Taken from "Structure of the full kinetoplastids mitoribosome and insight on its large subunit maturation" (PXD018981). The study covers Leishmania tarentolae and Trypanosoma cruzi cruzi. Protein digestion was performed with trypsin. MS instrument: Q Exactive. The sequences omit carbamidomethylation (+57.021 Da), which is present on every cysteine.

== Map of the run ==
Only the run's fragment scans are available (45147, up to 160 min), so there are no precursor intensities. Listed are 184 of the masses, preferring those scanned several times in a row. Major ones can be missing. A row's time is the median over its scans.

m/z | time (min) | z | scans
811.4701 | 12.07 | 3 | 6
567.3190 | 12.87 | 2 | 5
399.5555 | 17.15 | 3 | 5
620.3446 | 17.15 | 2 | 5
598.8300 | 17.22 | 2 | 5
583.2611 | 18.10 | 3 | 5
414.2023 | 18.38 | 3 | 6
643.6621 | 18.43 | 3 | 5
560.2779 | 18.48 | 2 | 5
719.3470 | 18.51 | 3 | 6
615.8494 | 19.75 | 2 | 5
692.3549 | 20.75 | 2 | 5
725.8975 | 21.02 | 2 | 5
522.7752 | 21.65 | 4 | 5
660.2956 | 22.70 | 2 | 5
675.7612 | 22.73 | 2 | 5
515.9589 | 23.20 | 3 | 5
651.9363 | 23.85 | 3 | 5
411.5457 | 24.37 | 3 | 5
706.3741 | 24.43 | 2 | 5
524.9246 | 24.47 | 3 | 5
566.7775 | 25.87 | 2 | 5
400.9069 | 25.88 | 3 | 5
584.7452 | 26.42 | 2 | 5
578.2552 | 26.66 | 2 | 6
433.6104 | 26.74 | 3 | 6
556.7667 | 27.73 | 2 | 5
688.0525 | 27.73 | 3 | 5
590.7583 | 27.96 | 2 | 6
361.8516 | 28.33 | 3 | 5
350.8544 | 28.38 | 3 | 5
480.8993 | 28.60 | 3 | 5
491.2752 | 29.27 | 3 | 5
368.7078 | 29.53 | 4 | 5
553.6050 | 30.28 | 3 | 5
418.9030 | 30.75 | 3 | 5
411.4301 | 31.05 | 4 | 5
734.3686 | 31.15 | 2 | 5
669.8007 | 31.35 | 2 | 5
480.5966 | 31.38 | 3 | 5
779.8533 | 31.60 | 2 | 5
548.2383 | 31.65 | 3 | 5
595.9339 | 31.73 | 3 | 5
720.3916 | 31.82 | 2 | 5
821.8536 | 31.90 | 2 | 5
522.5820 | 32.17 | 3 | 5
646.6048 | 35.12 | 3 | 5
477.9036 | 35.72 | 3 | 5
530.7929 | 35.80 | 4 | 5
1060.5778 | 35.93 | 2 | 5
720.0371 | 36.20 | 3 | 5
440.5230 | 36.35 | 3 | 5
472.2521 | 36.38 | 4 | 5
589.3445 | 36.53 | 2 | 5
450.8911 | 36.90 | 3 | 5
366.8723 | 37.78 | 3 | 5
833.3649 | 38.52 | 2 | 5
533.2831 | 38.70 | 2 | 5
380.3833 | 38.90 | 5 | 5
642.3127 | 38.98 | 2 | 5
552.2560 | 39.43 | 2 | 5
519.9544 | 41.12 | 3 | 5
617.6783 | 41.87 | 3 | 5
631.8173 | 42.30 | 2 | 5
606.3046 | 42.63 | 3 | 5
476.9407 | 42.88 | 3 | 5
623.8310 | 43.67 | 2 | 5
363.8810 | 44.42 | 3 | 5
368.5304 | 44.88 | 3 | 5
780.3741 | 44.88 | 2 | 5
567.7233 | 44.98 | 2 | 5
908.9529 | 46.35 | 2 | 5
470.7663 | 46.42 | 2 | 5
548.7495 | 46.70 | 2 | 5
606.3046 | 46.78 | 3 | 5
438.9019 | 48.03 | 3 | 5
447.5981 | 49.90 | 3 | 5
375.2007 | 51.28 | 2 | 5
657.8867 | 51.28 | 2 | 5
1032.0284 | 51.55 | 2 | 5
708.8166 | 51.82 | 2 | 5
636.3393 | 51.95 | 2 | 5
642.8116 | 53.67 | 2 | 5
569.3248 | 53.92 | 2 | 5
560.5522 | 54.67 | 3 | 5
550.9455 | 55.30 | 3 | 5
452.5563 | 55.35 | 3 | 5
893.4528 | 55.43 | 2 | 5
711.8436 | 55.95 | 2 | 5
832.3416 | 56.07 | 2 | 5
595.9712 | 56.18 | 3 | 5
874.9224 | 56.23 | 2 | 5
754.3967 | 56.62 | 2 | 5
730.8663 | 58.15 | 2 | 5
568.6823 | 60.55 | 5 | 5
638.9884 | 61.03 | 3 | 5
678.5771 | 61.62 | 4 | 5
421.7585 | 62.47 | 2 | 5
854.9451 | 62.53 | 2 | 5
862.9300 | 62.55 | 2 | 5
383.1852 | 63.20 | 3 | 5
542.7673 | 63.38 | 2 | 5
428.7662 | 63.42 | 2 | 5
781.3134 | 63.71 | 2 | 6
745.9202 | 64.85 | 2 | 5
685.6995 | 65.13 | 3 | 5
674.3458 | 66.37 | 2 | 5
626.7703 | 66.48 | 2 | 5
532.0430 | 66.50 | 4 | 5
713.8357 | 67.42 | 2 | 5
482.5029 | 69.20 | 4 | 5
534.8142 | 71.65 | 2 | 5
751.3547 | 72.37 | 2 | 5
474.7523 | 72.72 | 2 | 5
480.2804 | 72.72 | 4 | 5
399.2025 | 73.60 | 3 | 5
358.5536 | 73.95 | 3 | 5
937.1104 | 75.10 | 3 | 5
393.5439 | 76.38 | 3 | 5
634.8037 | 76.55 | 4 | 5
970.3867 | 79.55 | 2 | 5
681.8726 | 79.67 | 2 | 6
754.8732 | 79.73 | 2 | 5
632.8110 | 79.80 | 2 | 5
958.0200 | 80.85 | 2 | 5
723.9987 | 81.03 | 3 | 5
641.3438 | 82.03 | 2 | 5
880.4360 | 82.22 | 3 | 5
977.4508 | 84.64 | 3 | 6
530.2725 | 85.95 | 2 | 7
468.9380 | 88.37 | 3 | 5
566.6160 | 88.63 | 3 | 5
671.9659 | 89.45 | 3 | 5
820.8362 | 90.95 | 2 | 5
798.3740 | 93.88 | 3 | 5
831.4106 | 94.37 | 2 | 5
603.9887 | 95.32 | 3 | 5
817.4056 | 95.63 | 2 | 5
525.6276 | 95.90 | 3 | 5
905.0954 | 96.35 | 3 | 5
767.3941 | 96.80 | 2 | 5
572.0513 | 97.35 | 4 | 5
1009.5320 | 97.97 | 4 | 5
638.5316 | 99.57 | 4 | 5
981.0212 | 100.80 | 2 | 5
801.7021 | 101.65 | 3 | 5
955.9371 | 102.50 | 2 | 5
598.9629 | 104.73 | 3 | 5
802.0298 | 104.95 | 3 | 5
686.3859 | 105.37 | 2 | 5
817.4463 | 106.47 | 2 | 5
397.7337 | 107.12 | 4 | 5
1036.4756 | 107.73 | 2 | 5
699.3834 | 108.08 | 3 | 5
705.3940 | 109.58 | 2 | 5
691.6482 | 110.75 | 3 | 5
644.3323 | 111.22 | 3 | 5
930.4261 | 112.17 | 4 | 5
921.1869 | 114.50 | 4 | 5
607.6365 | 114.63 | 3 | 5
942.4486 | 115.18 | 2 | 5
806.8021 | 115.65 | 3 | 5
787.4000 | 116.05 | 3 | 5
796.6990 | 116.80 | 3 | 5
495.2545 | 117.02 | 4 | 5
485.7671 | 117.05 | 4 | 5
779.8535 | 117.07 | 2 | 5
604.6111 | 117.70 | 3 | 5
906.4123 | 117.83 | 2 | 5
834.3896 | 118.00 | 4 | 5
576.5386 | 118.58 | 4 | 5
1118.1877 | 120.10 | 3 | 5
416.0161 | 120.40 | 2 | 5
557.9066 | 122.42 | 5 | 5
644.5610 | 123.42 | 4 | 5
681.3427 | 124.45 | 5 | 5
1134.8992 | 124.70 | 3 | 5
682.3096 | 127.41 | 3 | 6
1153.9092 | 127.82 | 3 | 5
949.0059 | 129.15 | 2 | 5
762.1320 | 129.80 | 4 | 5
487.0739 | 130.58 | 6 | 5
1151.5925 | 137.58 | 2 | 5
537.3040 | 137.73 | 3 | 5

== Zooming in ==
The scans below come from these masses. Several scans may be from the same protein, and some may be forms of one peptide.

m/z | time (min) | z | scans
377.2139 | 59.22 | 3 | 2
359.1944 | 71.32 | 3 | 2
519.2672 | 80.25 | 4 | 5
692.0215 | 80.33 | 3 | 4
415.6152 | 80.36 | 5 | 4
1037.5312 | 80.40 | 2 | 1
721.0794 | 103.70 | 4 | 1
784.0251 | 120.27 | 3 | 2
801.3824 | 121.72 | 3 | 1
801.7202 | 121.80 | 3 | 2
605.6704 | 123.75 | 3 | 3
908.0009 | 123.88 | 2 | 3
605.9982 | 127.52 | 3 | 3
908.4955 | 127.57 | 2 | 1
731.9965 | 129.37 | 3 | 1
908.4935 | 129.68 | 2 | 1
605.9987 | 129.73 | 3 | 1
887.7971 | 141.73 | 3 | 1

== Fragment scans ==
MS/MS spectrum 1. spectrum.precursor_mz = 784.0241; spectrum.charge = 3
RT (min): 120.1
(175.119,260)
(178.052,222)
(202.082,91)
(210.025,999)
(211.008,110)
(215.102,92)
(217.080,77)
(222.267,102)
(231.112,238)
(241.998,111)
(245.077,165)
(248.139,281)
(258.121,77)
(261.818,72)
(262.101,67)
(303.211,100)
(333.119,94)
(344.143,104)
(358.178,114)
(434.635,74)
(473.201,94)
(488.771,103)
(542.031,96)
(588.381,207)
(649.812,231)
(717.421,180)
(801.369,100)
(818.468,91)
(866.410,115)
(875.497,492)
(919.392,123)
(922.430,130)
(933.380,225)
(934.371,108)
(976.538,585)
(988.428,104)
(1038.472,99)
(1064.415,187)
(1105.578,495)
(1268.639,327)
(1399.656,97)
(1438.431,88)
Top candidate: QFVDEMSNMYETGTEATLKR
Reliability: 0.90
Source protein: Uncharacterized protein (C3747_28g48, A0A2V2X570, Trypanosoma cruzi)
Interpreted peaks: 175.119 y1 | 202.082 internal SN | 215.102 internal VD | 217.080 internal DE-CO | 245.077 internal DE | 248.139 a2 | 258.121 b2-H2O | 303.211 y2 | 333.119 internal MSN | 344.143 internal VDE | 358.178 b3-NH3 | 473.201 b4-NH3 | 488.771 y9 2+ | 588.381 y5 | 717.421 y6 | 818.468 y7 | 866.410 y15 2+ | 875.497 y8 | 933.380 b8-H2O | 976.538 y9 | 988.428 y17 2+ | 1064.415 b9-H2O | 1105.578 y10 | 1268.639 y11

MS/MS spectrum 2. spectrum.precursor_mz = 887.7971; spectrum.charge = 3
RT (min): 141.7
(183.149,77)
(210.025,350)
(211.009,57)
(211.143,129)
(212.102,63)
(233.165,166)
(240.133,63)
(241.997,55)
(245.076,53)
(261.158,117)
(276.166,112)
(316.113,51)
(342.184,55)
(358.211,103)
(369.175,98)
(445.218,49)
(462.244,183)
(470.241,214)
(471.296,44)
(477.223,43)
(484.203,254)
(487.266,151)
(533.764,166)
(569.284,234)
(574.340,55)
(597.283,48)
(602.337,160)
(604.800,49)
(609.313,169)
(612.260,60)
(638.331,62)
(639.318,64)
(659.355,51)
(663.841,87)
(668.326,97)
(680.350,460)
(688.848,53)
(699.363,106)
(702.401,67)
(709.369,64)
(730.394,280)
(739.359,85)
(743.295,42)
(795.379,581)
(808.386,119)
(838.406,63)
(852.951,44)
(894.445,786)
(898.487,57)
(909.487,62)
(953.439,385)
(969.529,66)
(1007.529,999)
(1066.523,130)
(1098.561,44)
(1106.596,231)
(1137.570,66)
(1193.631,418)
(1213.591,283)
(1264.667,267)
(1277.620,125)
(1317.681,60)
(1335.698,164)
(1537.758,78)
Top candidate: LFPLMGAPAAEDLAASVLVDAFWTR
Reliability: 0.99
Source protein: Uncharacterized protein (C3747_28g48, A0A2V2X570, Trypanosoma cruzi)
Interpreted peaks: 183.149 internal PL-CO | 211.143 internal PL | 233.165 a2 | 240.133 internal APA | 245.076 internal ED | 261.158 b2 | 276.166 y2 | 316.113 internal AED | 342.184 internal PLM | 358.211 b3 | 369.175 internal PAAE | 445.218 y3-NH3 | 462.244 y3 | 470.241 internal PLMGA | 471.296 b4 | 484.203 internal PAAED | 574.340 a5 | 597.283 internal PAAEDL | 602.337 b5 | 609.313 y4 | 659.355 b6 | 680.350 y5 | 702.401 a7 | 730.394 b7 | 795.379 y6 | 894.445 y7 | 898.487 b9 | 969.529 b10 | 1007.529 y8 | 1098.561 b11 | 1106.596 y9 | 1193.631 y10 | 1213.591 b12 | 1264.667 y11 | 1317.681 y12-H2O | 1335.698 y12 | 1537.758 b16-H2O

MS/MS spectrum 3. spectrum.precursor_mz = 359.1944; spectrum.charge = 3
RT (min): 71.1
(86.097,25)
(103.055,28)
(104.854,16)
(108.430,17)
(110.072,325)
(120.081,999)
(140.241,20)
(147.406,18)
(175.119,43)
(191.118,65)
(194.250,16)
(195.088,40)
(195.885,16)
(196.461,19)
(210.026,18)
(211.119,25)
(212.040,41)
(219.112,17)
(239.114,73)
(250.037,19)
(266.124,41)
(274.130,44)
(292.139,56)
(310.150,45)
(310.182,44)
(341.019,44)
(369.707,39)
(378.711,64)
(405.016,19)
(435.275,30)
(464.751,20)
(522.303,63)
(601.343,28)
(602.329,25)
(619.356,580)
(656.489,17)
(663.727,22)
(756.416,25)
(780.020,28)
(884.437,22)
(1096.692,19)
Top candidate: FATHPSFLR
Reliability: 0.99
Source protein: Uncharacterized protein (C3747_28g48, A0A2V2X570, Trypanosoma cruzi)
Interpreted peaks: 86.097 Imm-L/I | 110.072 Imm-H | 120.081 Imm-F | 175.119 y1 | 191.118 a2 | 211.119 internal TH-CO | 219.112 b2 | 239.114 internal TH | 292.139 internal ATH-H2O | 310.150 internal ATH | 310.182 y5 2+ | 369.707 y6-H2O 2+ | 378.711 y6 2+ | 435.275 y3 | 464.751 y8 2+ | 522.303 y4 | 601.343 y5-H2O | 602.329 y5-NH3 | 619.356 y5 | 756.416 y6

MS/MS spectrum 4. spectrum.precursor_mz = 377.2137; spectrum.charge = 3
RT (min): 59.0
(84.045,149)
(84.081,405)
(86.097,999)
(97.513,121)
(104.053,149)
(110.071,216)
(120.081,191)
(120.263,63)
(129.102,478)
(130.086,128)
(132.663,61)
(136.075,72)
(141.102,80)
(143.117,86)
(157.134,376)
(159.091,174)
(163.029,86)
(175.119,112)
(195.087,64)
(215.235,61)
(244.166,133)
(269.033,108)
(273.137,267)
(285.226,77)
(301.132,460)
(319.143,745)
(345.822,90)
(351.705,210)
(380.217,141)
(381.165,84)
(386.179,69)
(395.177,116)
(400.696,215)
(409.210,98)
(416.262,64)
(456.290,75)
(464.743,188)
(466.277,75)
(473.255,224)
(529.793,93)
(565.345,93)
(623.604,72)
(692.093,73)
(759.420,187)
Top candidate: ALWGHVYRK
Reliability: 0.99
Source protein: Uncharacterized protein (C3747_28g48, A0A2V2X570, Trypanosoma cruzi)
Interpreted peaks: 84.081 Imm-K-NH3 | 86.097 Imm-L/I | 110.071 Imm-H | 129.102 y1-H2O | 130.086 y1-NH3 | 136.075 Imm-Y | 157.134 a2 | 159.091 Imm-W | 351.705 y5 2+ | 380.217 y6 2+ | 381.165 internal WGH | 464.743 y7-NH3 2+ | 466.277 y3 | 473.255 y7 2+ | 529.793 y8 2+ | 565.345 y4 | 759.420 y6

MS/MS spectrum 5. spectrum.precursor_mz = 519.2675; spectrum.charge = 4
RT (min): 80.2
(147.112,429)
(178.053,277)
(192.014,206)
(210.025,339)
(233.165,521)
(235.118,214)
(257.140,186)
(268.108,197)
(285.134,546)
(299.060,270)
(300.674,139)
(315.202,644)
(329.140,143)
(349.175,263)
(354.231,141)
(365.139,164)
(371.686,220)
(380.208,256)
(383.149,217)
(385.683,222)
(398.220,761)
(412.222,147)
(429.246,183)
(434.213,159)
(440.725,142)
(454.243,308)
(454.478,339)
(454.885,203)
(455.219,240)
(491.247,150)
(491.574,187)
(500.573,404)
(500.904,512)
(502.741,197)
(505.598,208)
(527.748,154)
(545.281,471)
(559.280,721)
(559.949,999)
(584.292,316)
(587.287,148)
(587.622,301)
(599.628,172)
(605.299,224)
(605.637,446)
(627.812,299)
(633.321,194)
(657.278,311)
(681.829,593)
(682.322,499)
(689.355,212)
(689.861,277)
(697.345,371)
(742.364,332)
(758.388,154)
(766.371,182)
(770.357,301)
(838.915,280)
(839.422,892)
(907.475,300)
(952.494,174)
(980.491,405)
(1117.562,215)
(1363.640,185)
Top candidate: LFHPCRENIPLHMNPAK
Reliability: 0.99
Source protein: Large ribosomal subunit protein uL15/eL18 domain-containing protein (ECC02_000732, A0A7J6YHD7, Trypanosoma cruzi)
Interpreted peaks: 147.112 y1 | 233.165 a2 | 315.202 y3 | 349.175 y6 2+ | 380.208 b3-H2O | 383.149 internal HMN | 398.220 b3 | 412.222 y4-NH3 | 429.246 y4 | 454.243 y8 2+ | 505.598 b12 3+ | 527.748 b8 2+ | 584.292 b9 2+ | 587.287 b14 3+ | 587.622 b14 3+ M+1 | 605.299 y15 3+ | 605.637 y15 3+ M+1 | 657.278 internal PCREN | 689.355 b11 2+ | 689.861 b11 2+ M+1 | 697.345 y6 | 770.357 internal PCRENI | 838.915 y14 2+ | 907.475 y8 | 1117.562 y10-NH3

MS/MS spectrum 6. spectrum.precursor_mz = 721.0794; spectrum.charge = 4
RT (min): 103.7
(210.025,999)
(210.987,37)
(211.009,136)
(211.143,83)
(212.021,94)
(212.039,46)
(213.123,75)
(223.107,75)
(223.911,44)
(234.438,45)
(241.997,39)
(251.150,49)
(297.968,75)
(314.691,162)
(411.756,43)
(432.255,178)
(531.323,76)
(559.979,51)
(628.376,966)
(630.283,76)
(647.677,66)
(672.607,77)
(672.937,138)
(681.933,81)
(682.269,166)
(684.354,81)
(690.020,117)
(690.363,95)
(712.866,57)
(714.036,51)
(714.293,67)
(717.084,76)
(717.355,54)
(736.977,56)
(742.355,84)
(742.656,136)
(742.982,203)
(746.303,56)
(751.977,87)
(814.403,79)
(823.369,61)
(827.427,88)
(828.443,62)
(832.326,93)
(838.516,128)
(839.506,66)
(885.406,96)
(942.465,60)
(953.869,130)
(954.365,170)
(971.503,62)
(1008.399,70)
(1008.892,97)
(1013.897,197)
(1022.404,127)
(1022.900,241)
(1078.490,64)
Top candidate: NNWQDFSGRKEFDEDHPLPVVASR + a calcium ion in place of two protons (+37.947 Da) (site open)
Reliability: 0.40
Competing matches: another sequence or form (confidence 0.60)
Source protein: Large ribosomal subunit protein uL15/eL18 domain-containing protein (ECC02_000732, A0A7J6YHD7, Trypanosoma cruzi), if the peptide is right
Interpreted peaks: 314.691 y6 2+ | 432.255 y4 | 531.323 y5 | 628.376 y6 | 681.933 b16 3+ | 682.269 b16 3+ M+1 | 714.293 b17 3+ | 751.977 b18 3+ | 838.516 y8 | 953.869 b15 2+ | 954.365 b15 2+ M+1 | 1022.404 b16 2+ | 1022.900 b16 2+ M+1

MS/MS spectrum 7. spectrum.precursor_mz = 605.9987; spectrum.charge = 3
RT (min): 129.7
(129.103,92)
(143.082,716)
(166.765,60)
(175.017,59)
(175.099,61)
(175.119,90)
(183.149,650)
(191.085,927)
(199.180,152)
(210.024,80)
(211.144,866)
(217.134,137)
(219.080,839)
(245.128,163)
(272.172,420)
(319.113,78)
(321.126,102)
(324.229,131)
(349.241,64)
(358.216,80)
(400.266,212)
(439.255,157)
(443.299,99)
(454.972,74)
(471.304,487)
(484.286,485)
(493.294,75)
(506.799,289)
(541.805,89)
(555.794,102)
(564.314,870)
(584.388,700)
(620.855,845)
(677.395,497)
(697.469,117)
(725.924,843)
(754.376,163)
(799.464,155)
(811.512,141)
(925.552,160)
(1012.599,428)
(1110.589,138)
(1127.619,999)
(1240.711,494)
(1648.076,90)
Top candidate: SMFPLIN(deam)SNNLLAKPR
Reliability: 0.99
Source protein: Large ribosomal subunit protein uL15/eL18 domain-containing protein (ECC02_000732, A0A7J6YHD7, Trypanosoma cruzi)
Interpreted peaks: 175.119 y1 | 183.149 internal PL-CO | 191.085 a2 | 211.144 internal PL | 217.134 internal FP-CO | 219.080 b2 | 245.128 internal FP | 272.172 y2 | 324.229 internal PLI | 349.241 y6 2+ | 358.216 internal FPL | 400.266 y3 | 439.255 internal PLIN(deam) | 471.304 y4 | 484.286 y13 3+ | 506.799 y9 2+ | 555.794 y10-NH3 2+ | 564.314 y10 2+ | 584.388 y5 | 620.855 y11 2+ | 677.395 y12 2+ | 697.469 y6 | 725.924 y13 2+ | 799.464 y14 2+ | 811.512 y7 | 925.552 y8 | 1012.599 y9 | 1110.589 y10-NH3 | 1127.619 y10 | 1240.711 y11

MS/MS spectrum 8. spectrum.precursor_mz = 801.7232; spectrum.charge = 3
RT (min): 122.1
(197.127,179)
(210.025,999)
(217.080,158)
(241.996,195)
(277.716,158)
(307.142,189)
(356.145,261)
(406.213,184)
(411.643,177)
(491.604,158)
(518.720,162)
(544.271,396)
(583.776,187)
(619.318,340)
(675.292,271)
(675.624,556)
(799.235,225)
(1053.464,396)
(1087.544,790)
Top candidate: HSGLDTSSNATIMPEEIAAAVCK via the M+1 peak
Reliability: 0.60
Competing matches: another sequence or form (confidence 0.40)
Source protein: Uncharacterized protein (C3747_28g48, A0A2V2X570, Trypanosoma cruzi), if the peptide is right
Interpreted peaks: 217.080 internal DT | 307.142 y2 | 356.145 internal PEE | 406.213 y3 | 544.271 y10 2+ | 583.776 b12-H2O 2+ | 619.318 y6 | 1053.464 b11-H2O | 1087.544 y10

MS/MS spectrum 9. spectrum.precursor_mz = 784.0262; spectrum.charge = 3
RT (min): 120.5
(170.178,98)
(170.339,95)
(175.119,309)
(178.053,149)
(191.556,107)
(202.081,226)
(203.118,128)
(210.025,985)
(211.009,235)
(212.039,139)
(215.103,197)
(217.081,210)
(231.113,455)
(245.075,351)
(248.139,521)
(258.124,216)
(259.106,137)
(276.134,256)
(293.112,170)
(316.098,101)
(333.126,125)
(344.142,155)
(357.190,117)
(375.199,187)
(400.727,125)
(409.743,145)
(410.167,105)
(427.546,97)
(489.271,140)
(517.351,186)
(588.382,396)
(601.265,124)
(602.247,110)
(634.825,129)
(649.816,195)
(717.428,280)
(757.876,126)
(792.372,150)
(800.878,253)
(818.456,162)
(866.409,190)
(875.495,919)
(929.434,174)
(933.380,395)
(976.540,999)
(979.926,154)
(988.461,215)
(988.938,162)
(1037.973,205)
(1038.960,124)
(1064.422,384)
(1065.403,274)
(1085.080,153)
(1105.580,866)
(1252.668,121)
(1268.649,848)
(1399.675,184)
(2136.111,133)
Same precursor as scan 1 and at about the same time. Recurring here: that scan's y1, y5, y6, y8, y9, y10, y11 and y15 2+.
Top candidate: QFVDEMSNMYETGTEATLKR
Reliability: 0.99
Source protein: Uncharacterized protein (C3747_28g48, A0A2V2X570, Trypanosoma cruzi)
Interpreted peaks: 175.119 y1 | 202.081 internal SN | 215.103 internal VD | 217.081 internal DE-CO | 245.075 internal DE | 248.139 a2 | 258.124 b2-H2O | 259.106 b2-NH3 | 276.134 b2 | 293.112 internal YE | 344.142 internal VDE | 357.190 b3-H2O | 375.199 b3 | 400.727 y7-H2O 2+ | 409.743 y7 2+ | 517.351 y4 | 588.382 y5 | 601.265 b5-H2O | 602.247 b5-NH3 | 634.825 y11 2+ | 717.428 y6 | 792.372 y14-NH3 2+ | 800.878 y14 2+ | 866.409 y15 2+ | 875.495 y8 | 933.380 b8-H2O | 976.540 y9 | 979.926 y17-NH3 2+ | 1037.973 y18 2+ | 1064.422 b9-H2O | 1065.403 b9-NH3 | 1105.580 y10 | 1268.649 y11 | 1399.675 y12

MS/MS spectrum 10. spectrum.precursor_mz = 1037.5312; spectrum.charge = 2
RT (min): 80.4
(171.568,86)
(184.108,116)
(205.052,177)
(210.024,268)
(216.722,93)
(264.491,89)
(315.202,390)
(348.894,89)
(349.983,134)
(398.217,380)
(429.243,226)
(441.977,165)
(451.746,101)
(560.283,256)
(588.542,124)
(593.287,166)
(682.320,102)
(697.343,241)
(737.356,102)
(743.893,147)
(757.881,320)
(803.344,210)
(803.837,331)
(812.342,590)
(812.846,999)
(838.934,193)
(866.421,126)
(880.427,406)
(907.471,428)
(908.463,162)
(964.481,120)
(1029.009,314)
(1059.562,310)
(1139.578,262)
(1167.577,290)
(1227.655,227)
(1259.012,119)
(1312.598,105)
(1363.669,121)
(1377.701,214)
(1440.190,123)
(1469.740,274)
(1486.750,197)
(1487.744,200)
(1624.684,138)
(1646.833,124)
Same neutral mass as scan 5, at another charge and at about the same time. Recurring here: that scan's b3, y3, y4, y6, y8 and y14 2+.
Top candidate: LFHPCRENIPLHMNPAK
Reliability: 0.90
Source protein: Large ribosomal subunit protein uL15/eL18 domain-containing protein (ECC02_000732, A0A7J6YHD7, Trypanosoma cruzi)
Interpreted peaks: 315.202 y3 | 398.217 b3 | 429.243 y4 | 560.283 y5 | 593.287 internal PLHMN | 697.343 y6 | 757.881 b12 2+ | 838.934 y14 2+ | 880.427 b14 2+ | 907.471 y8 | 964.481 b16 2+ | 1029.009 precursor-NH3 2+ | 1139.578 a9 | 1167.577 b9 | 1377.701 b11

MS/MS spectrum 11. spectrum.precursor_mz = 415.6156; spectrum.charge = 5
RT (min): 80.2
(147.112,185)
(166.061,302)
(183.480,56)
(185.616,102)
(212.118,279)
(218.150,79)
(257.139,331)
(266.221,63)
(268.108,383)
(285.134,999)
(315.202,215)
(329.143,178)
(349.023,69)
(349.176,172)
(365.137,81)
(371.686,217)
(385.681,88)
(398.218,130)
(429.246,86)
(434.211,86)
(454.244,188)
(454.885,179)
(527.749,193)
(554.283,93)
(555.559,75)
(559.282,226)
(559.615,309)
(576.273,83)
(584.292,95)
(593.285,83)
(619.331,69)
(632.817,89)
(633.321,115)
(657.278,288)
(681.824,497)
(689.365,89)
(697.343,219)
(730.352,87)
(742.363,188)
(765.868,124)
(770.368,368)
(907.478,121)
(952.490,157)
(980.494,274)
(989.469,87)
The same neutral mass as scan 5, in a different charge state and at about the same time. Recurring here: scan 5's b11 2+, y1, y3, y4, y6, y6 2+, y8 and y8 2+.
Top candidate: LFHPCRENIPLHMNPAK
Reliability: 0.99
Source protein: Large ribosomal subunit protein uL15/eL18 domain-containing protein (ECC02_000732, A0A7J6YHD7, Trypanosoma cruzi)
Interpreted peaks: 147.112 y1 | 218.150 y2 | 315.202 y3 | 349.176 y6 2+ | 398.218 b3 | 429.246 y4 | 454.244 y8 2+ | 527.749 b8 2+ | 559.615 y14 3+ | 584.292 b9 2+ | 593.285 internal PLHMN | 632.817 b10 2+ | 633.321 b10 2+ M+1 | 657.278 internal PCREN | 689.365 b11 2+ | 697.343 y6 | 907.478 y8

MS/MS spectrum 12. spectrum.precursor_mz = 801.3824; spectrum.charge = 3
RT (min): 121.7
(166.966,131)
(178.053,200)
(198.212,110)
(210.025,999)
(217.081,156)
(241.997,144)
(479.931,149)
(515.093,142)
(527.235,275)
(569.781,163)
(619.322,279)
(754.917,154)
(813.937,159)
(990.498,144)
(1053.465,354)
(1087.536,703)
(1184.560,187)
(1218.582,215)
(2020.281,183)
Top candidate: HSGLDTSSNATIMPEEIAAAVCK
Reliability: 0.60
Competing matches: another sequence or form (confidence 0.40)
Source protein: Uncharacterized protein (C3747_28g48, A0A2V2X570, Trypanosoma cruzi), if the peptide is right
Interpreted peaks: 217.081 internal DT | 527.235 b11-H2O 2+ | 619.322 y6 | 990.498 y9 | 1053.465 b11-H2O | 1087.536 y10 | 1184.560 b12 | 1218.582 y11

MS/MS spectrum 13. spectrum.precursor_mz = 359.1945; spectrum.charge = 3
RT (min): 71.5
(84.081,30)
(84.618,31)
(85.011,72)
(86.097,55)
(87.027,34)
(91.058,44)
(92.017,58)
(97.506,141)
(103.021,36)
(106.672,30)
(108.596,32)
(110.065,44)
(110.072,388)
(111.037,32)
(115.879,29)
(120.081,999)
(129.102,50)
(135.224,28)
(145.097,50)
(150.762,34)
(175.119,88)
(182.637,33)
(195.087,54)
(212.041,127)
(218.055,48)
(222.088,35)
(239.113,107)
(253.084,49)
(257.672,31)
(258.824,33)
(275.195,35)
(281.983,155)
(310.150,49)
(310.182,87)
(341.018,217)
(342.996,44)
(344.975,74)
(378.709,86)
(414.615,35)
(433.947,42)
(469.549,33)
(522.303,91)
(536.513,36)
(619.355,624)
Same precursor as scan 3 and at about the same time. Shared peaks include that scan's y1, y4, y5, y5 2+ and y6 2+.
Top candidate: FATHPSFLR
Reliability: 0.95
Source protein: Uncharacterized protein (C3747_28g48, A0A2V2X570, Trypanosoma cruzi)
Interpreted peaks: 86.097 Imm-L/I | 110.072 Imm-H | 120.081 Imm-F | 175.119 y1 | 239.113 internal TH | 310.150 internal ATH | 310.182 y5 2+ | 378.709 y6 2+ | 522.303 y4 | 619.355 y5

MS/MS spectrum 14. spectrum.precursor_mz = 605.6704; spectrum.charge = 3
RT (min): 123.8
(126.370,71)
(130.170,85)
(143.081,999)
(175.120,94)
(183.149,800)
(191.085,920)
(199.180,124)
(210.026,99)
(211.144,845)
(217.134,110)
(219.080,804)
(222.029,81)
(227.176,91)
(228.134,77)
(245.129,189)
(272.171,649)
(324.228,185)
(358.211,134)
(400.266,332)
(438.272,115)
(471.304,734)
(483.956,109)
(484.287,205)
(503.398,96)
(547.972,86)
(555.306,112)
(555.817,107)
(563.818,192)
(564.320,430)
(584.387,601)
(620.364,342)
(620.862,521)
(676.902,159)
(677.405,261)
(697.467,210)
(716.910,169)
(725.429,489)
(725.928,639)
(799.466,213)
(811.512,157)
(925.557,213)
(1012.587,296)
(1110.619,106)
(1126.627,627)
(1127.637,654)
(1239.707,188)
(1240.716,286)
Relative to scan 7, the neutral mass is about 0.98 Da lighter. Shared peaks include that scan's y2, y3, y4, y5, y6, y7, y8 and y9. Shifted by that mass, divided by the ion's charge: that scan's y10 to 1126.627, y10 2+ to 563.818, y11 to 1239.707, y11 2+ to 620.364, y12 2+ to 676.902.
Top candidate: SMFPLINSNNLLAKPR
Reliability: 0.99
Source protein: Large ribosomal subunit protein uL15/eL18 domain-containing protein (ECC02_000732, A0A7J6YHD7, Trypanosoma cruzi)
Interpreted peaks: 175.120 y1 | 183.149 internal PL-CO | 191.085 a2 | 199.180 internal LI-CO | 211.144 internal PL | 217.134 internal FP-CO | 219.080 b2 | 227.176 internal LI | 228.134 internal IN | 245.129 internal FP | 272.171 y2 | 324.228 internal PLI | 358.211 internal FPL | 400.266 y3 | 438.272 internal PLIN | 471.304 y4 | 483.956 y13 3+ | 555.306 y10-NH3 2+ | 563.818 y10 2+ | 584.387 y5 | 620.364 y11 2+ | 620.862 y11 2+ M+1 | 676.902 y12 2+ | 677.405 y12 2+ M+1 | 697.467 y6 | 716.910 y13-NH3 2+ | 725.429 y13 2+ | 725.928 y13 2+ M+1 | 811.512 y7 | 925.557 y8 | 1012.587 y9 | 1126.627 y10 | 1127.637 y10 M+1 | 1239.707 y11 | 1240.716 y11 M+1

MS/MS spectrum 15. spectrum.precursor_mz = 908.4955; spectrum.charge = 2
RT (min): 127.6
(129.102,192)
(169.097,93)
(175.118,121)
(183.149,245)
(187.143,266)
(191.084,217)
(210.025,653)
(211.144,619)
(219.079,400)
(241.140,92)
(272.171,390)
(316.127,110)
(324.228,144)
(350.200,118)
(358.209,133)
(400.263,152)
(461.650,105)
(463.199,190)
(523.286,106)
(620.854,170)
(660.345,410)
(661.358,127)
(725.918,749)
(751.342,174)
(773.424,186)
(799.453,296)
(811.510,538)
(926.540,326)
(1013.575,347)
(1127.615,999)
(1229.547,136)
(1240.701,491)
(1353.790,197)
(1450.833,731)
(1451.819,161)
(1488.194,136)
Same neutral mass as scan 7, in a different charge state, but 2 min earlier. A modification may sit on another residue here, which would move the fragments between the two sites. Shared peaks include scan 7's y2, y3, y7, y10, y11, y11 2+, y13 2+ and y14 2+.
Top candidate: SMFPLINSN(deam)NLLAKPR
Reliability: 0.98
Source protein: Large ribosomal subunit protein uL15/eL18 domain-containing protein (ECC02_000732, A0A7J6YHD7, Trypanosoma cruzi)
Interpreted peaks: 175.118 y1 | 183.149 internal PL-CO | 191.084 a2 | 211.144 internal PL | 219.079 b2 | 272.171 y2 | 324.228 internal PLI | 358.209 internal FPL | 400.263 y3 | 463.199 b4 | 620.854 y11 2+ | 725.918 y13 2+ | 799.453 y14 2+ | 811.510 y7 | 926.540 y8 | 1013.575 y9 | 1127.615 y10 | 1240.701 y11 | 1353.790 y12 | 1450.833 y13

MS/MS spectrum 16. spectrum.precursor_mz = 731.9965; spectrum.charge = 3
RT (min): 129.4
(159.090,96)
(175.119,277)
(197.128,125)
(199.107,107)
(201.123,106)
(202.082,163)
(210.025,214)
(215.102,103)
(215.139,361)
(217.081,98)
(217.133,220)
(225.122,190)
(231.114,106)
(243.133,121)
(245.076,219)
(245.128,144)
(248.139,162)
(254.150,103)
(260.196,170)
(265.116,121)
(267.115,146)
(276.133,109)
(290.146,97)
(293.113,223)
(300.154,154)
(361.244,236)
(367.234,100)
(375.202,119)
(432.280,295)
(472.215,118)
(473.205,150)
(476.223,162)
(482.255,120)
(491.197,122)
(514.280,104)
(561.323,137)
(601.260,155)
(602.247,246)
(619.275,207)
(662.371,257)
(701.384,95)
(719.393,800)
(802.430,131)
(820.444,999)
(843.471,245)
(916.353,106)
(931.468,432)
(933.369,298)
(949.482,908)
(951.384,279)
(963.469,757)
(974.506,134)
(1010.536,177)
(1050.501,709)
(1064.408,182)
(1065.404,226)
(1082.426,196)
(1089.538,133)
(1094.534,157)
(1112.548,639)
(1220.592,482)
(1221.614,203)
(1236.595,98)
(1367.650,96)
Against scan 1, the neutral mass is about 156.08 Da lighter. Moved by the same mass: that scan's y7 to 662.371 (y6 here), y9 to 820.444 (y8 here), y10 to 949.482 (y9 here), y11 to 1112.548 (y10 here).
Top candidate: QFVDEMSNMYETGTEATLK
Reliability: 0.99
Source protein: Uncharacterized protein (C3747_28g48, A0A2V2X570, Trypanosoma cruzi)
Interpreted peaks: 197.128 internal TL-H2O | 202.082 internal SN | 215.102 internal VD | 215.139 internal TL | 217.081 internal DE-CO | 245.076 internal DE | 248.139 a2 | 260.196 y2 | 265.116 internal YE-CO | 276.133 b2 | 293.113 internal YE | 361.244 y3 | 375.202 b3 | 432.280 y4 | 472.215 b4-H2O | 473.205 b4-NH3 | 561.323 y5 | 601.260 b5-H2O | 602.247 b5-NH3 | 619.275 b5 | 662.371 y6 | 701.384 y7-H2O | 719.393 y7 | 802.430 y8-H2O | 820.444 y8 | 931.468 y9-H2O | 933.369 b8-H2O | 949.482 y9 | 951.384 b8 | 1064.408 b9-H2O | 1065.404 b9-NH3 | 1082.426 b9 | 1094.534 y10-H2O | 1112.548 y10

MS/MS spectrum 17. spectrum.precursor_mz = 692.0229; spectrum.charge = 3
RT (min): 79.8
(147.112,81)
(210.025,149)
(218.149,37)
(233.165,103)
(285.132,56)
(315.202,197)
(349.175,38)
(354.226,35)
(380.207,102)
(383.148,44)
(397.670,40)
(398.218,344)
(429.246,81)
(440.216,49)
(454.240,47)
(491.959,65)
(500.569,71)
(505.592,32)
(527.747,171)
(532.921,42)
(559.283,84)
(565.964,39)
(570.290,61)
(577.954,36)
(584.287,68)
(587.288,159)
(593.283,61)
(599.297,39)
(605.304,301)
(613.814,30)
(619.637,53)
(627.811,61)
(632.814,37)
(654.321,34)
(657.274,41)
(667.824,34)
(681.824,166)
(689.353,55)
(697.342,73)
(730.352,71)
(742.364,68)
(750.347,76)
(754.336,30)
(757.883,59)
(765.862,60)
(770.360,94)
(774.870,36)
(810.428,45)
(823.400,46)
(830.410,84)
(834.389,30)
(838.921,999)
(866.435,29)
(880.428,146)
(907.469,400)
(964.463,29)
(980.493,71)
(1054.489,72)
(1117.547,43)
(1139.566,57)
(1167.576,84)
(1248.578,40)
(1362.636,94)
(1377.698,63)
The same neutral mass as scan 10, at another charge. Shared peaks include scan 10's b12 2+, b14 2+, b16 2+, y3, y4, y6, y8 and y14 2+.
Top candidate: LFHPCRENIPLHMNPAK
Reliability: 0.99
Source protein: Large ribosomal subunit protein uL15/eL18 domain-containing protein (ECC02_000732, A0A7J6YHD7, Trypanosoma cruzi)
Interpreted peaks: 147.112 y1 | 218.149 y2 | 233.165 a2 | 285.132 internal FH | 315.202 y3 | 349.175 y6 2+ | 380.207 b3-H2O | 383.148 internal HMN | 398.218 b3 | 429.246 y4 | 454.240 y8 2+ | 527.747 b8 2+ | 584.287 b9 2+ | 593.283 internal PLHMN | 605.304 y15 3+ | 632.814 b10 2+ | 654.321 y16 3+ | 657.274 internal PCREN | 689.353 b11 2+ | 697.342 y6 | 757.883 b12 2+ | 770.360 internal PCRENI | 810.428 y7 | 823.400 b13 2+ | 830.410 y14-NH3 2+ | 838.921 y14 2+ | 880.428 b14 2+ | 907.469 y8 | 964.463 b16 2+ | 1054.489 b8 | 1167.576 b9 | 1377.698 b11

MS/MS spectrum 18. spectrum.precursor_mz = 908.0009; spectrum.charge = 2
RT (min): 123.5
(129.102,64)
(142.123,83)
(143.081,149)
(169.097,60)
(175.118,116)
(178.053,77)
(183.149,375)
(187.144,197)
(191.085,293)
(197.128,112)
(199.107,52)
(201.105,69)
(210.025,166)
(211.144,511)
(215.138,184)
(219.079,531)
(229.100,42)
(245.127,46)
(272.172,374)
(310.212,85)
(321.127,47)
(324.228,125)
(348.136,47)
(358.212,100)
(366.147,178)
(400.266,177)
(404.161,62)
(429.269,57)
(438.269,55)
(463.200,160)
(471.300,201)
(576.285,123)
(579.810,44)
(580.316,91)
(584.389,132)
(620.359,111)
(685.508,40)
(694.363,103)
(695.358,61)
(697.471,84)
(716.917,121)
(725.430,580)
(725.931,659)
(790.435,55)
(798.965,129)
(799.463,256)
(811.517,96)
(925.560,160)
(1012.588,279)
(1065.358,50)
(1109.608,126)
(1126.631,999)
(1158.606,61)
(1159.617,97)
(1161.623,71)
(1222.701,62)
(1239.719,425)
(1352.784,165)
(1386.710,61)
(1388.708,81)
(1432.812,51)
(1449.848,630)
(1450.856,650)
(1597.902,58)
Same neutral mass as scan 14, at another charge and at about the same time. The peaks in common include that scan's y6, y7, y8, y9, y10, y11, y11 2+ and y13 2+.
Top candidate: SMFPLINSNNLLAKPR
Reliability: 0.99
Source protein: Large ribosomal subunit protein uL15/eL18 domain-containing protein (ECC02_000732, A0A7J6YHD7, Trypanosoma cruzi)
Interpreted peaks: 175.118 y1 | 183.149 internal PL-CO | 191.085 a2 | 211.144 internal PL | 219.079 b2 | 245.127 internal FP | 272.172 y2 | 324.228 internal PLI | 348.136 b3-H2O | 358.212 internal FPL | 366.147 b3 | 400.266 y3 | 438.269 internal PLIN | 463.200 b4 | 471.300 y4 | 576.285 b5 | 584.389 y5 | 620.359 y11 2+ | 697.471 y6 | 716.917 y13-NH3 2+ | 725.430 y13 2+ | 725.931 y13 2+ M+1 | 798.965 y14 2+ | 811.517 y7 | 925.560 y8 | 1012.588 y9 | 1109.608 y10-NH3 | 1126.631 y10 | 1222.701 y11-NH3 | 1239.719 y11 | 1352.784 y12 | 1432.812 y13-NH3 | 1449.848 y13 | 1450.856 y13 M+1

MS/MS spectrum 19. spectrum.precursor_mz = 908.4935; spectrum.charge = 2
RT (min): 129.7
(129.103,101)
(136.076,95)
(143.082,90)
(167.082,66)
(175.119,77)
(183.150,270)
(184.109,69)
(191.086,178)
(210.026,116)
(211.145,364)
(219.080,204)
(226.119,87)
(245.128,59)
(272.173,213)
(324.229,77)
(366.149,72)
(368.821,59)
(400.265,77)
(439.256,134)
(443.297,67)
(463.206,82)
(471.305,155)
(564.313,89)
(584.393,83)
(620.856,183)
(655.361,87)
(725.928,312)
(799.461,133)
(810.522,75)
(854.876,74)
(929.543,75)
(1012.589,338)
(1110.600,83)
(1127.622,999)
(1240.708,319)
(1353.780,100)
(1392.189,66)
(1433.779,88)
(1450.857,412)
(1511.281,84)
Same neutral mass as scan 7, at another charge and at about the same time. The peaks in common include scan 7's y5, y9, y10, y10 2+, y11, y11 2+, y13 2+ and y14 2+.
Top candidate: SMFPLIN(deam)SNNLLAKPR
Reliability: 0.95
Source protein: Large ribosomal subunit protein uL15/eL18 domain-containing protein (ECC02_000732, A0A7J6YHD7, Trypanosoma cruzi)
Interpreted peaks: 175.119 y1 | 183.150 internal PL-CO | 191.086 a2 | 211.145 internal PL | 219.080 b2 | 245.128 internal FP | 272.173 y2 | 324.229 internal PLI | 366.149 b3 | 400.265 y3 | 439.256 internal PLIN(deam) | 463.206 b4 | 471.305 y4 | 564.313 y10 2+ | 584.393 y5 | 620.856 y11 2+ | 725.928 y13 2+ | 799.461 y14 2+ | 1012.589 y9 | 1110.600 y10-NH3 | 1127.622 y10 | 1240.708 y11 | 1353.780 y12 | 1450.857 y13

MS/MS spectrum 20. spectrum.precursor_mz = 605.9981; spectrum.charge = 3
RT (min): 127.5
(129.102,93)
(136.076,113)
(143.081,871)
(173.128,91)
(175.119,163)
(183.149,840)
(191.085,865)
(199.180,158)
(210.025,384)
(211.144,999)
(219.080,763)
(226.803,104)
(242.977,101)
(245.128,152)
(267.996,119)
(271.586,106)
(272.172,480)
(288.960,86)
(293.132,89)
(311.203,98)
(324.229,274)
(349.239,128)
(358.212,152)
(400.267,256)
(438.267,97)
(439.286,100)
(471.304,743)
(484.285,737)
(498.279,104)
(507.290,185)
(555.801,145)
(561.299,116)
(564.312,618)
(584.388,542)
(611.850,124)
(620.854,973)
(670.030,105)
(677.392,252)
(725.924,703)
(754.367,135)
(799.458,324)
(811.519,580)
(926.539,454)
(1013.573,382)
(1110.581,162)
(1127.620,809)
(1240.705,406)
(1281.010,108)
The same neutral mass as scan 19, at another charge, but 2 min earlier. A modification may sit on another residue here, which would move the fragments between the two sites. Shared peaks include scan 19's y4, y5, y10, y10 2+, y11, y11 2+, y13 2+ and y14 2+.
Top candidate: SMFPLINSN(deam)NLLAKPR
Reliability: 0.95
Source protein: Large ribosomal subunit protein uL15/eL18 domain-containing protein (ECC02_000732, A0A7J6YHD7, Trypanosoma cruzi)
Interpreted peaks: 175.119 y1 | 183.149 internal PL-CO | 191.085 a2 | 211.144 internal PL | 219.080 b2 | 245.128 internal FP | 272.172 y2 | 324.229 internal PLI | 349.239 y6 2+ | 358.212 internal FPL | 400.267 y3 | 471.304 y4 | 484.285 y13 3+ | 507.290 y9 2+ | 555.801 y10-NH3 2+ | 564.312 y10 2+ | 584.388 y5 | 611.850 y11-H2O 2+ | 620.854 y11 2+ | 677.392 y12 2+ | 725.924 y13 2+ | 799.458 y14 2+ | 811.519 y7 | 926.539 y8 | 1013.573 y9 | 1110.581 y10-NH3 | 1127.620 y10 | 1240.705 y11

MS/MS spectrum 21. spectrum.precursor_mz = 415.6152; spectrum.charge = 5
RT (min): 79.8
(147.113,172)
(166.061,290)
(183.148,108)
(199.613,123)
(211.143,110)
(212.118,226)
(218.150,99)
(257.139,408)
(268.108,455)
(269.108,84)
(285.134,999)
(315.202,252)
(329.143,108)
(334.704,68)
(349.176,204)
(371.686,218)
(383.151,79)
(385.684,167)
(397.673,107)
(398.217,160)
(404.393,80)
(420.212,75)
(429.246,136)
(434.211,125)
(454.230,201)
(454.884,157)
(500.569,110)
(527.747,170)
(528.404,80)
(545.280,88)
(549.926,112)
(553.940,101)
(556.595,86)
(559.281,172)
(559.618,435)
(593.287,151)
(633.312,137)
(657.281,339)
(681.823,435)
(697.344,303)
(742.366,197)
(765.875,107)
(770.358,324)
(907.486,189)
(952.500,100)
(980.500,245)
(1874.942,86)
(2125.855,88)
Same neutral mass as scan 5, at another charge and at about the same time. Shared peaks include scan 5's b3, b8 2+, y1, y3, y4, y6, y6 2+ and y8.
Top candidate: LFHPCRENIPLHMNPAK
Reliability: 0.99
Source protein: Large ribosomal subunit protein uL15/eL18 domain-containing protein (ECC02_000732, A0A7J6YHD7, Trypanosoma cruzi)
Interpreted peaks: 147.113 y1 | 199.613 b3 2+ | 218.150 y2 | 315.202 y3 | 349.176 y6 2+ | 383.151 internal HMN | 398.217 b3 | 429.246 y4 | 454.230 internal ENIP | 527.747 b8 2+ | 559.618 y14 3+ | 593.287 internal PLHMN | 657.281 internal PCREN | 697.344 y6 | 770.358 internal PCRENI | 907.486 y8

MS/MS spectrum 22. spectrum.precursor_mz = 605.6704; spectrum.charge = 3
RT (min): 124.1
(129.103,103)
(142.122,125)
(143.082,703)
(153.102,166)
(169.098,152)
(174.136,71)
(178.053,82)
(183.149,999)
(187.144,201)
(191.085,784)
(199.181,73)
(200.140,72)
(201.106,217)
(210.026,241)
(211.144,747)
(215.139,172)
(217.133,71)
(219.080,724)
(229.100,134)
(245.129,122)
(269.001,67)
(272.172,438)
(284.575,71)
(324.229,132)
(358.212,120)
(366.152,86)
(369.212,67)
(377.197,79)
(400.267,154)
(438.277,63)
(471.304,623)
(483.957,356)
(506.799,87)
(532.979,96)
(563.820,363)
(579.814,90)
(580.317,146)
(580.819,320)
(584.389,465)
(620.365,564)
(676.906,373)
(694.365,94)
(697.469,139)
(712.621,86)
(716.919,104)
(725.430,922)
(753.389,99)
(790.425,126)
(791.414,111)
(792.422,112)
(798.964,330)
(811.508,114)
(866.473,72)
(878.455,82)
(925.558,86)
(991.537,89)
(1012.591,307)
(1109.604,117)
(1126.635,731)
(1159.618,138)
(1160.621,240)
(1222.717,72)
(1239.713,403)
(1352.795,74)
The same precursor as scan 14 and at about the same time. Recurring here: that scan's y9, y10, y10 2+, y11, y11 2+, y12 2+, y13 2+ and y13 3+.
Top candidate: SMFPLINSNNLLAKPR
Reliability: 0.99
Source protein: Large ribosomal subunit protein uL15/eL18 domain-containing protein (ECC02_000732, A0A7J6YHD7, Trypanosoma cruzi)
Interpreted peaks: 183.149 internal PL-CO | 191.085 a2 | 200.140 internal AK | 211.144 internal PL | 217.133 internal FP-CO | 219.080 b2 | 245.129 internal FP | 272.172 y2 | 324.229 internal PLI | 358.212 internal FPL | 366.152 b3 | 400.267 y3 | 471.304 y4 | 483.957 y13 3+ | 506.799 y9 2+ | 532.979 y14 3+ | 563.820 y10 2+ | 584.389 y5 | 620.365 y11 2+ | 676.906 y12 2+ | 697.469 y6 | 716.919 y13-NH3 2+ | 725.430 y13 2+ | 798.964 y14 2+ | 811.508 y7 | 925.558 y8 | 1012.591 y9 | 1109.604 y10-NH3 | 1126.635 y10 | 1239.713 y11 | 1352.795 y12

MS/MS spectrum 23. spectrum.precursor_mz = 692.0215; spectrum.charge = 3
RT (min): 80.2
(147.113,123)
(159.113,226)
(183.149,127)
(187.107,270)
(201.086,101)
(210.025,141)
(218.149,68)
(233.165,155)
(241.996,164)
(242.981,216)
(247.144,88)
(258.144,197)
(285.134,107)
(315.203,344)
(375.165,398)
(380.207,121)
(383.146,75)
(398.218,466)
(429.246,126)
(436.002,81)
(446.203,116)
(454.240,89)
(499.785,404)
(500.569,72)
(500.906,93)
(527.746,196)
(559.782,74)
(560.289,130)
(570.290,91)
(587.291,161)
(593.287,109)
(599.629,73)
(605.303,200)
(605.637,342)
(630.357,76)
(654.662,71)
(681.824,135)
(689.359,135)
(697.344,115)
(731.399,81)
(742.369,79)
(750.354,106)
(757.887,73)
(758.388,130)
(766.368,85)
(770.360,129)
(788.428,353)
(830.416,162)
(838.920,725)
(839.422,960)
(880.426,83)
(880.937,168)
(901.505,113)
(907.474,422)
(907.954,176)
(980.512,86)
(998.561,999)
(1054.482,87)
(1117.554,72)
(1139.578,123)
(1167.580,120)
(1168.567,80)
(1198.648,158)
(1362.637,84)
Same neutral mass as scan 11, in a different charge state and at about the same time. The peaks in common include that scan's b11 2+, y1, y2, y3, y4, y6, y8 and y8 2+.
Top candidate: LFHPCRENIPLHMNPAK
Reliability: 0.99
Source protein: Large ribosomal subunit protein uL15/eL18 domain-containing protein (ECC02_000732, A0A7J6YHD7, Trypanosoma cruzi)
Interpreted peaks: 147.113 y1 | 218.149 y2 | 233.165 a2 | 315.203 y3 | 380.207 b3-H2O | 383.146 internal HMN | 398.218 b3 | 429.246 y4 | 454.240 y8 2+ | 527.746 b8 2+ | 560.289 y5 | 593.287 internal PLHMN | 605.303 y15 3+ | 605.637 y15 3+ M+1 | 689.359 b11 2+ | 697.344 y6 | 757.887 b12 2+ | 758.388 b12 2+ M+1 | 770.360 internal PCRENI | 830.416 y14-NH3 2+ | 838.920 y14 2+ | 839.422 y14 2+ M+1 | 880.426 b14 2+ | 907.474 y8 | 1054.482 b8 | 1139.578 a9 | 1167.580 b9

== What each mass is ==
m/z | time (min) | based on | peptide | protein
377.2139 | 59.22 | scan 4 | ALWGHVYRK | Uncharacterized protein (A0A2V2X570)
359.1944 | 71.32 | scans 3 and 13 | FATHPSFLR | Uncharacterized protein (A0A2V2X570)
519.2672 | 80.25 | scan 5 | LFHPCRENIPLHMNPAK | Large ribosomal subunit protein uL15/eL18 domain-containing protein (A0A7J6YHD7)
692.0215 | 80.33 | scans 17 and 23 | LFHPCRENIPLHMNPAK | Large ribosomal subunit protein uL15/eL18 domain-containing protein (A0A7J6YHD7)
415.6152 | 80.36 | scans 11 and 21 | LFHPCRENIPLHMNPAK | Large ribosomal subunit protein uL15/eL18 domain-containing protein (A0A7J6YHD7)
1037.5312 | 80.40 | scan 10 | LFHPCRENIPLHMNPAK | Large ribosomal subunit protein uL15/eL18 domain-containing protein (A0A7J6YHD7)
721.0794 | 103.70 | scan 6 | NNWQDFSGRKEFDEDHPLPVVASR with a calcium ion in place of two protons (+37.947 Da) (unlocalised) (only a guess) | Large ribosomal subunit protein uL15/eL18 domain-containing protein (A0A7J6YHD7), if the peptide is right
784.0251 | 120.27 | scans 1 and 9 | QFVDEMSNMYETGTEATLKR | Uncharacterized protein (A0A2V2X570)
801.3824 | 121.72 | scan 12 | HSGLDTSSNATIMPEEIAAAVCK (uncertain) | Uncharacterized protein (A0A2V2X570), if the peptide is right
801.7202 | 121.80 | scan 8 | HSGLDTSSNATIMPEEIAAAVCK via the M+1 peak (uncertain) | Uncharacterized protein (A0A2V2X570), if the peptide is right
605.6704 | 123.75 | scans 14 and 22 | SMFPLINSNNLLAKPR | Large ribosomal subunit protein uL15/eL18 domain-containing protein (A0A7J6YHD7)
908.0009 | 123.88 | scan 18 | SMFPLINSNNLLAKPR | Large ribosomal subunit protein uL15/eL18 domain-containing protein (A0A7J6YHD7)
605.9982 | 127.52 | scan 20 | SMFPLINSN(deam)NLLAKPR | Large ribosomal subunit protein uL15/eL18 domain-containing protein (A0A7J6YHD7)
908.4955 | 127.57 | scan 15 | SMFPLINSN(deam)NLLAKPR | Large ribosomal subunit protein uL15/eL18 domain-containing protein (A0A7J6YHD7)
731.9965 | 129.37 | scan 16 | QFVDEMSNMYETGTEATLK | Uncharacterized protein (A0A2V2X570)
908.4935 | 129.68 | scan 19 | SMFPLIN(deam)SNNLLAKPR | Large ribosomal subunit protein uL15/eL18 domain-containing protein (A0A7J6YHD7)
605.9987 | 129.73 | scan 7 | SMFPLIN(deam)SNNLLAKPR | Large ribosomal subunit protein uL15/eL18 domain-containing protein (A0A7J6YHD7)
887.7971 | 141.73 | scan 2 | LFPLMGAPAAEDLAASVLVDAFWTR | Uncharacterized protein (A0A2V2X570)

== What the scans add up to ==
- Scans 1, 2, 3, 4, 9, 13 and 16: 5 peptides of Uncharacterized protein (C3747_28g48, A0A2V2X570, Trypanosoma cruzi). These scans cover residues 258-275, 343-367 and 387-406 of its 440 residues. Scans 8 and 12 may belong here too.
- Scans 5, 7, 10, 11, 14, 15, 17, 18, 19, 20, 21, 22 and 23: 2 peptides of Large ribosomal subunit protein uL15/eL18 domain-containing protein (ECC02_000732, A0A7J6YHD7, Trypanosoma cruzi). These scans cover residues 13-45 of its 374 residues. Scan 6 may belong here too.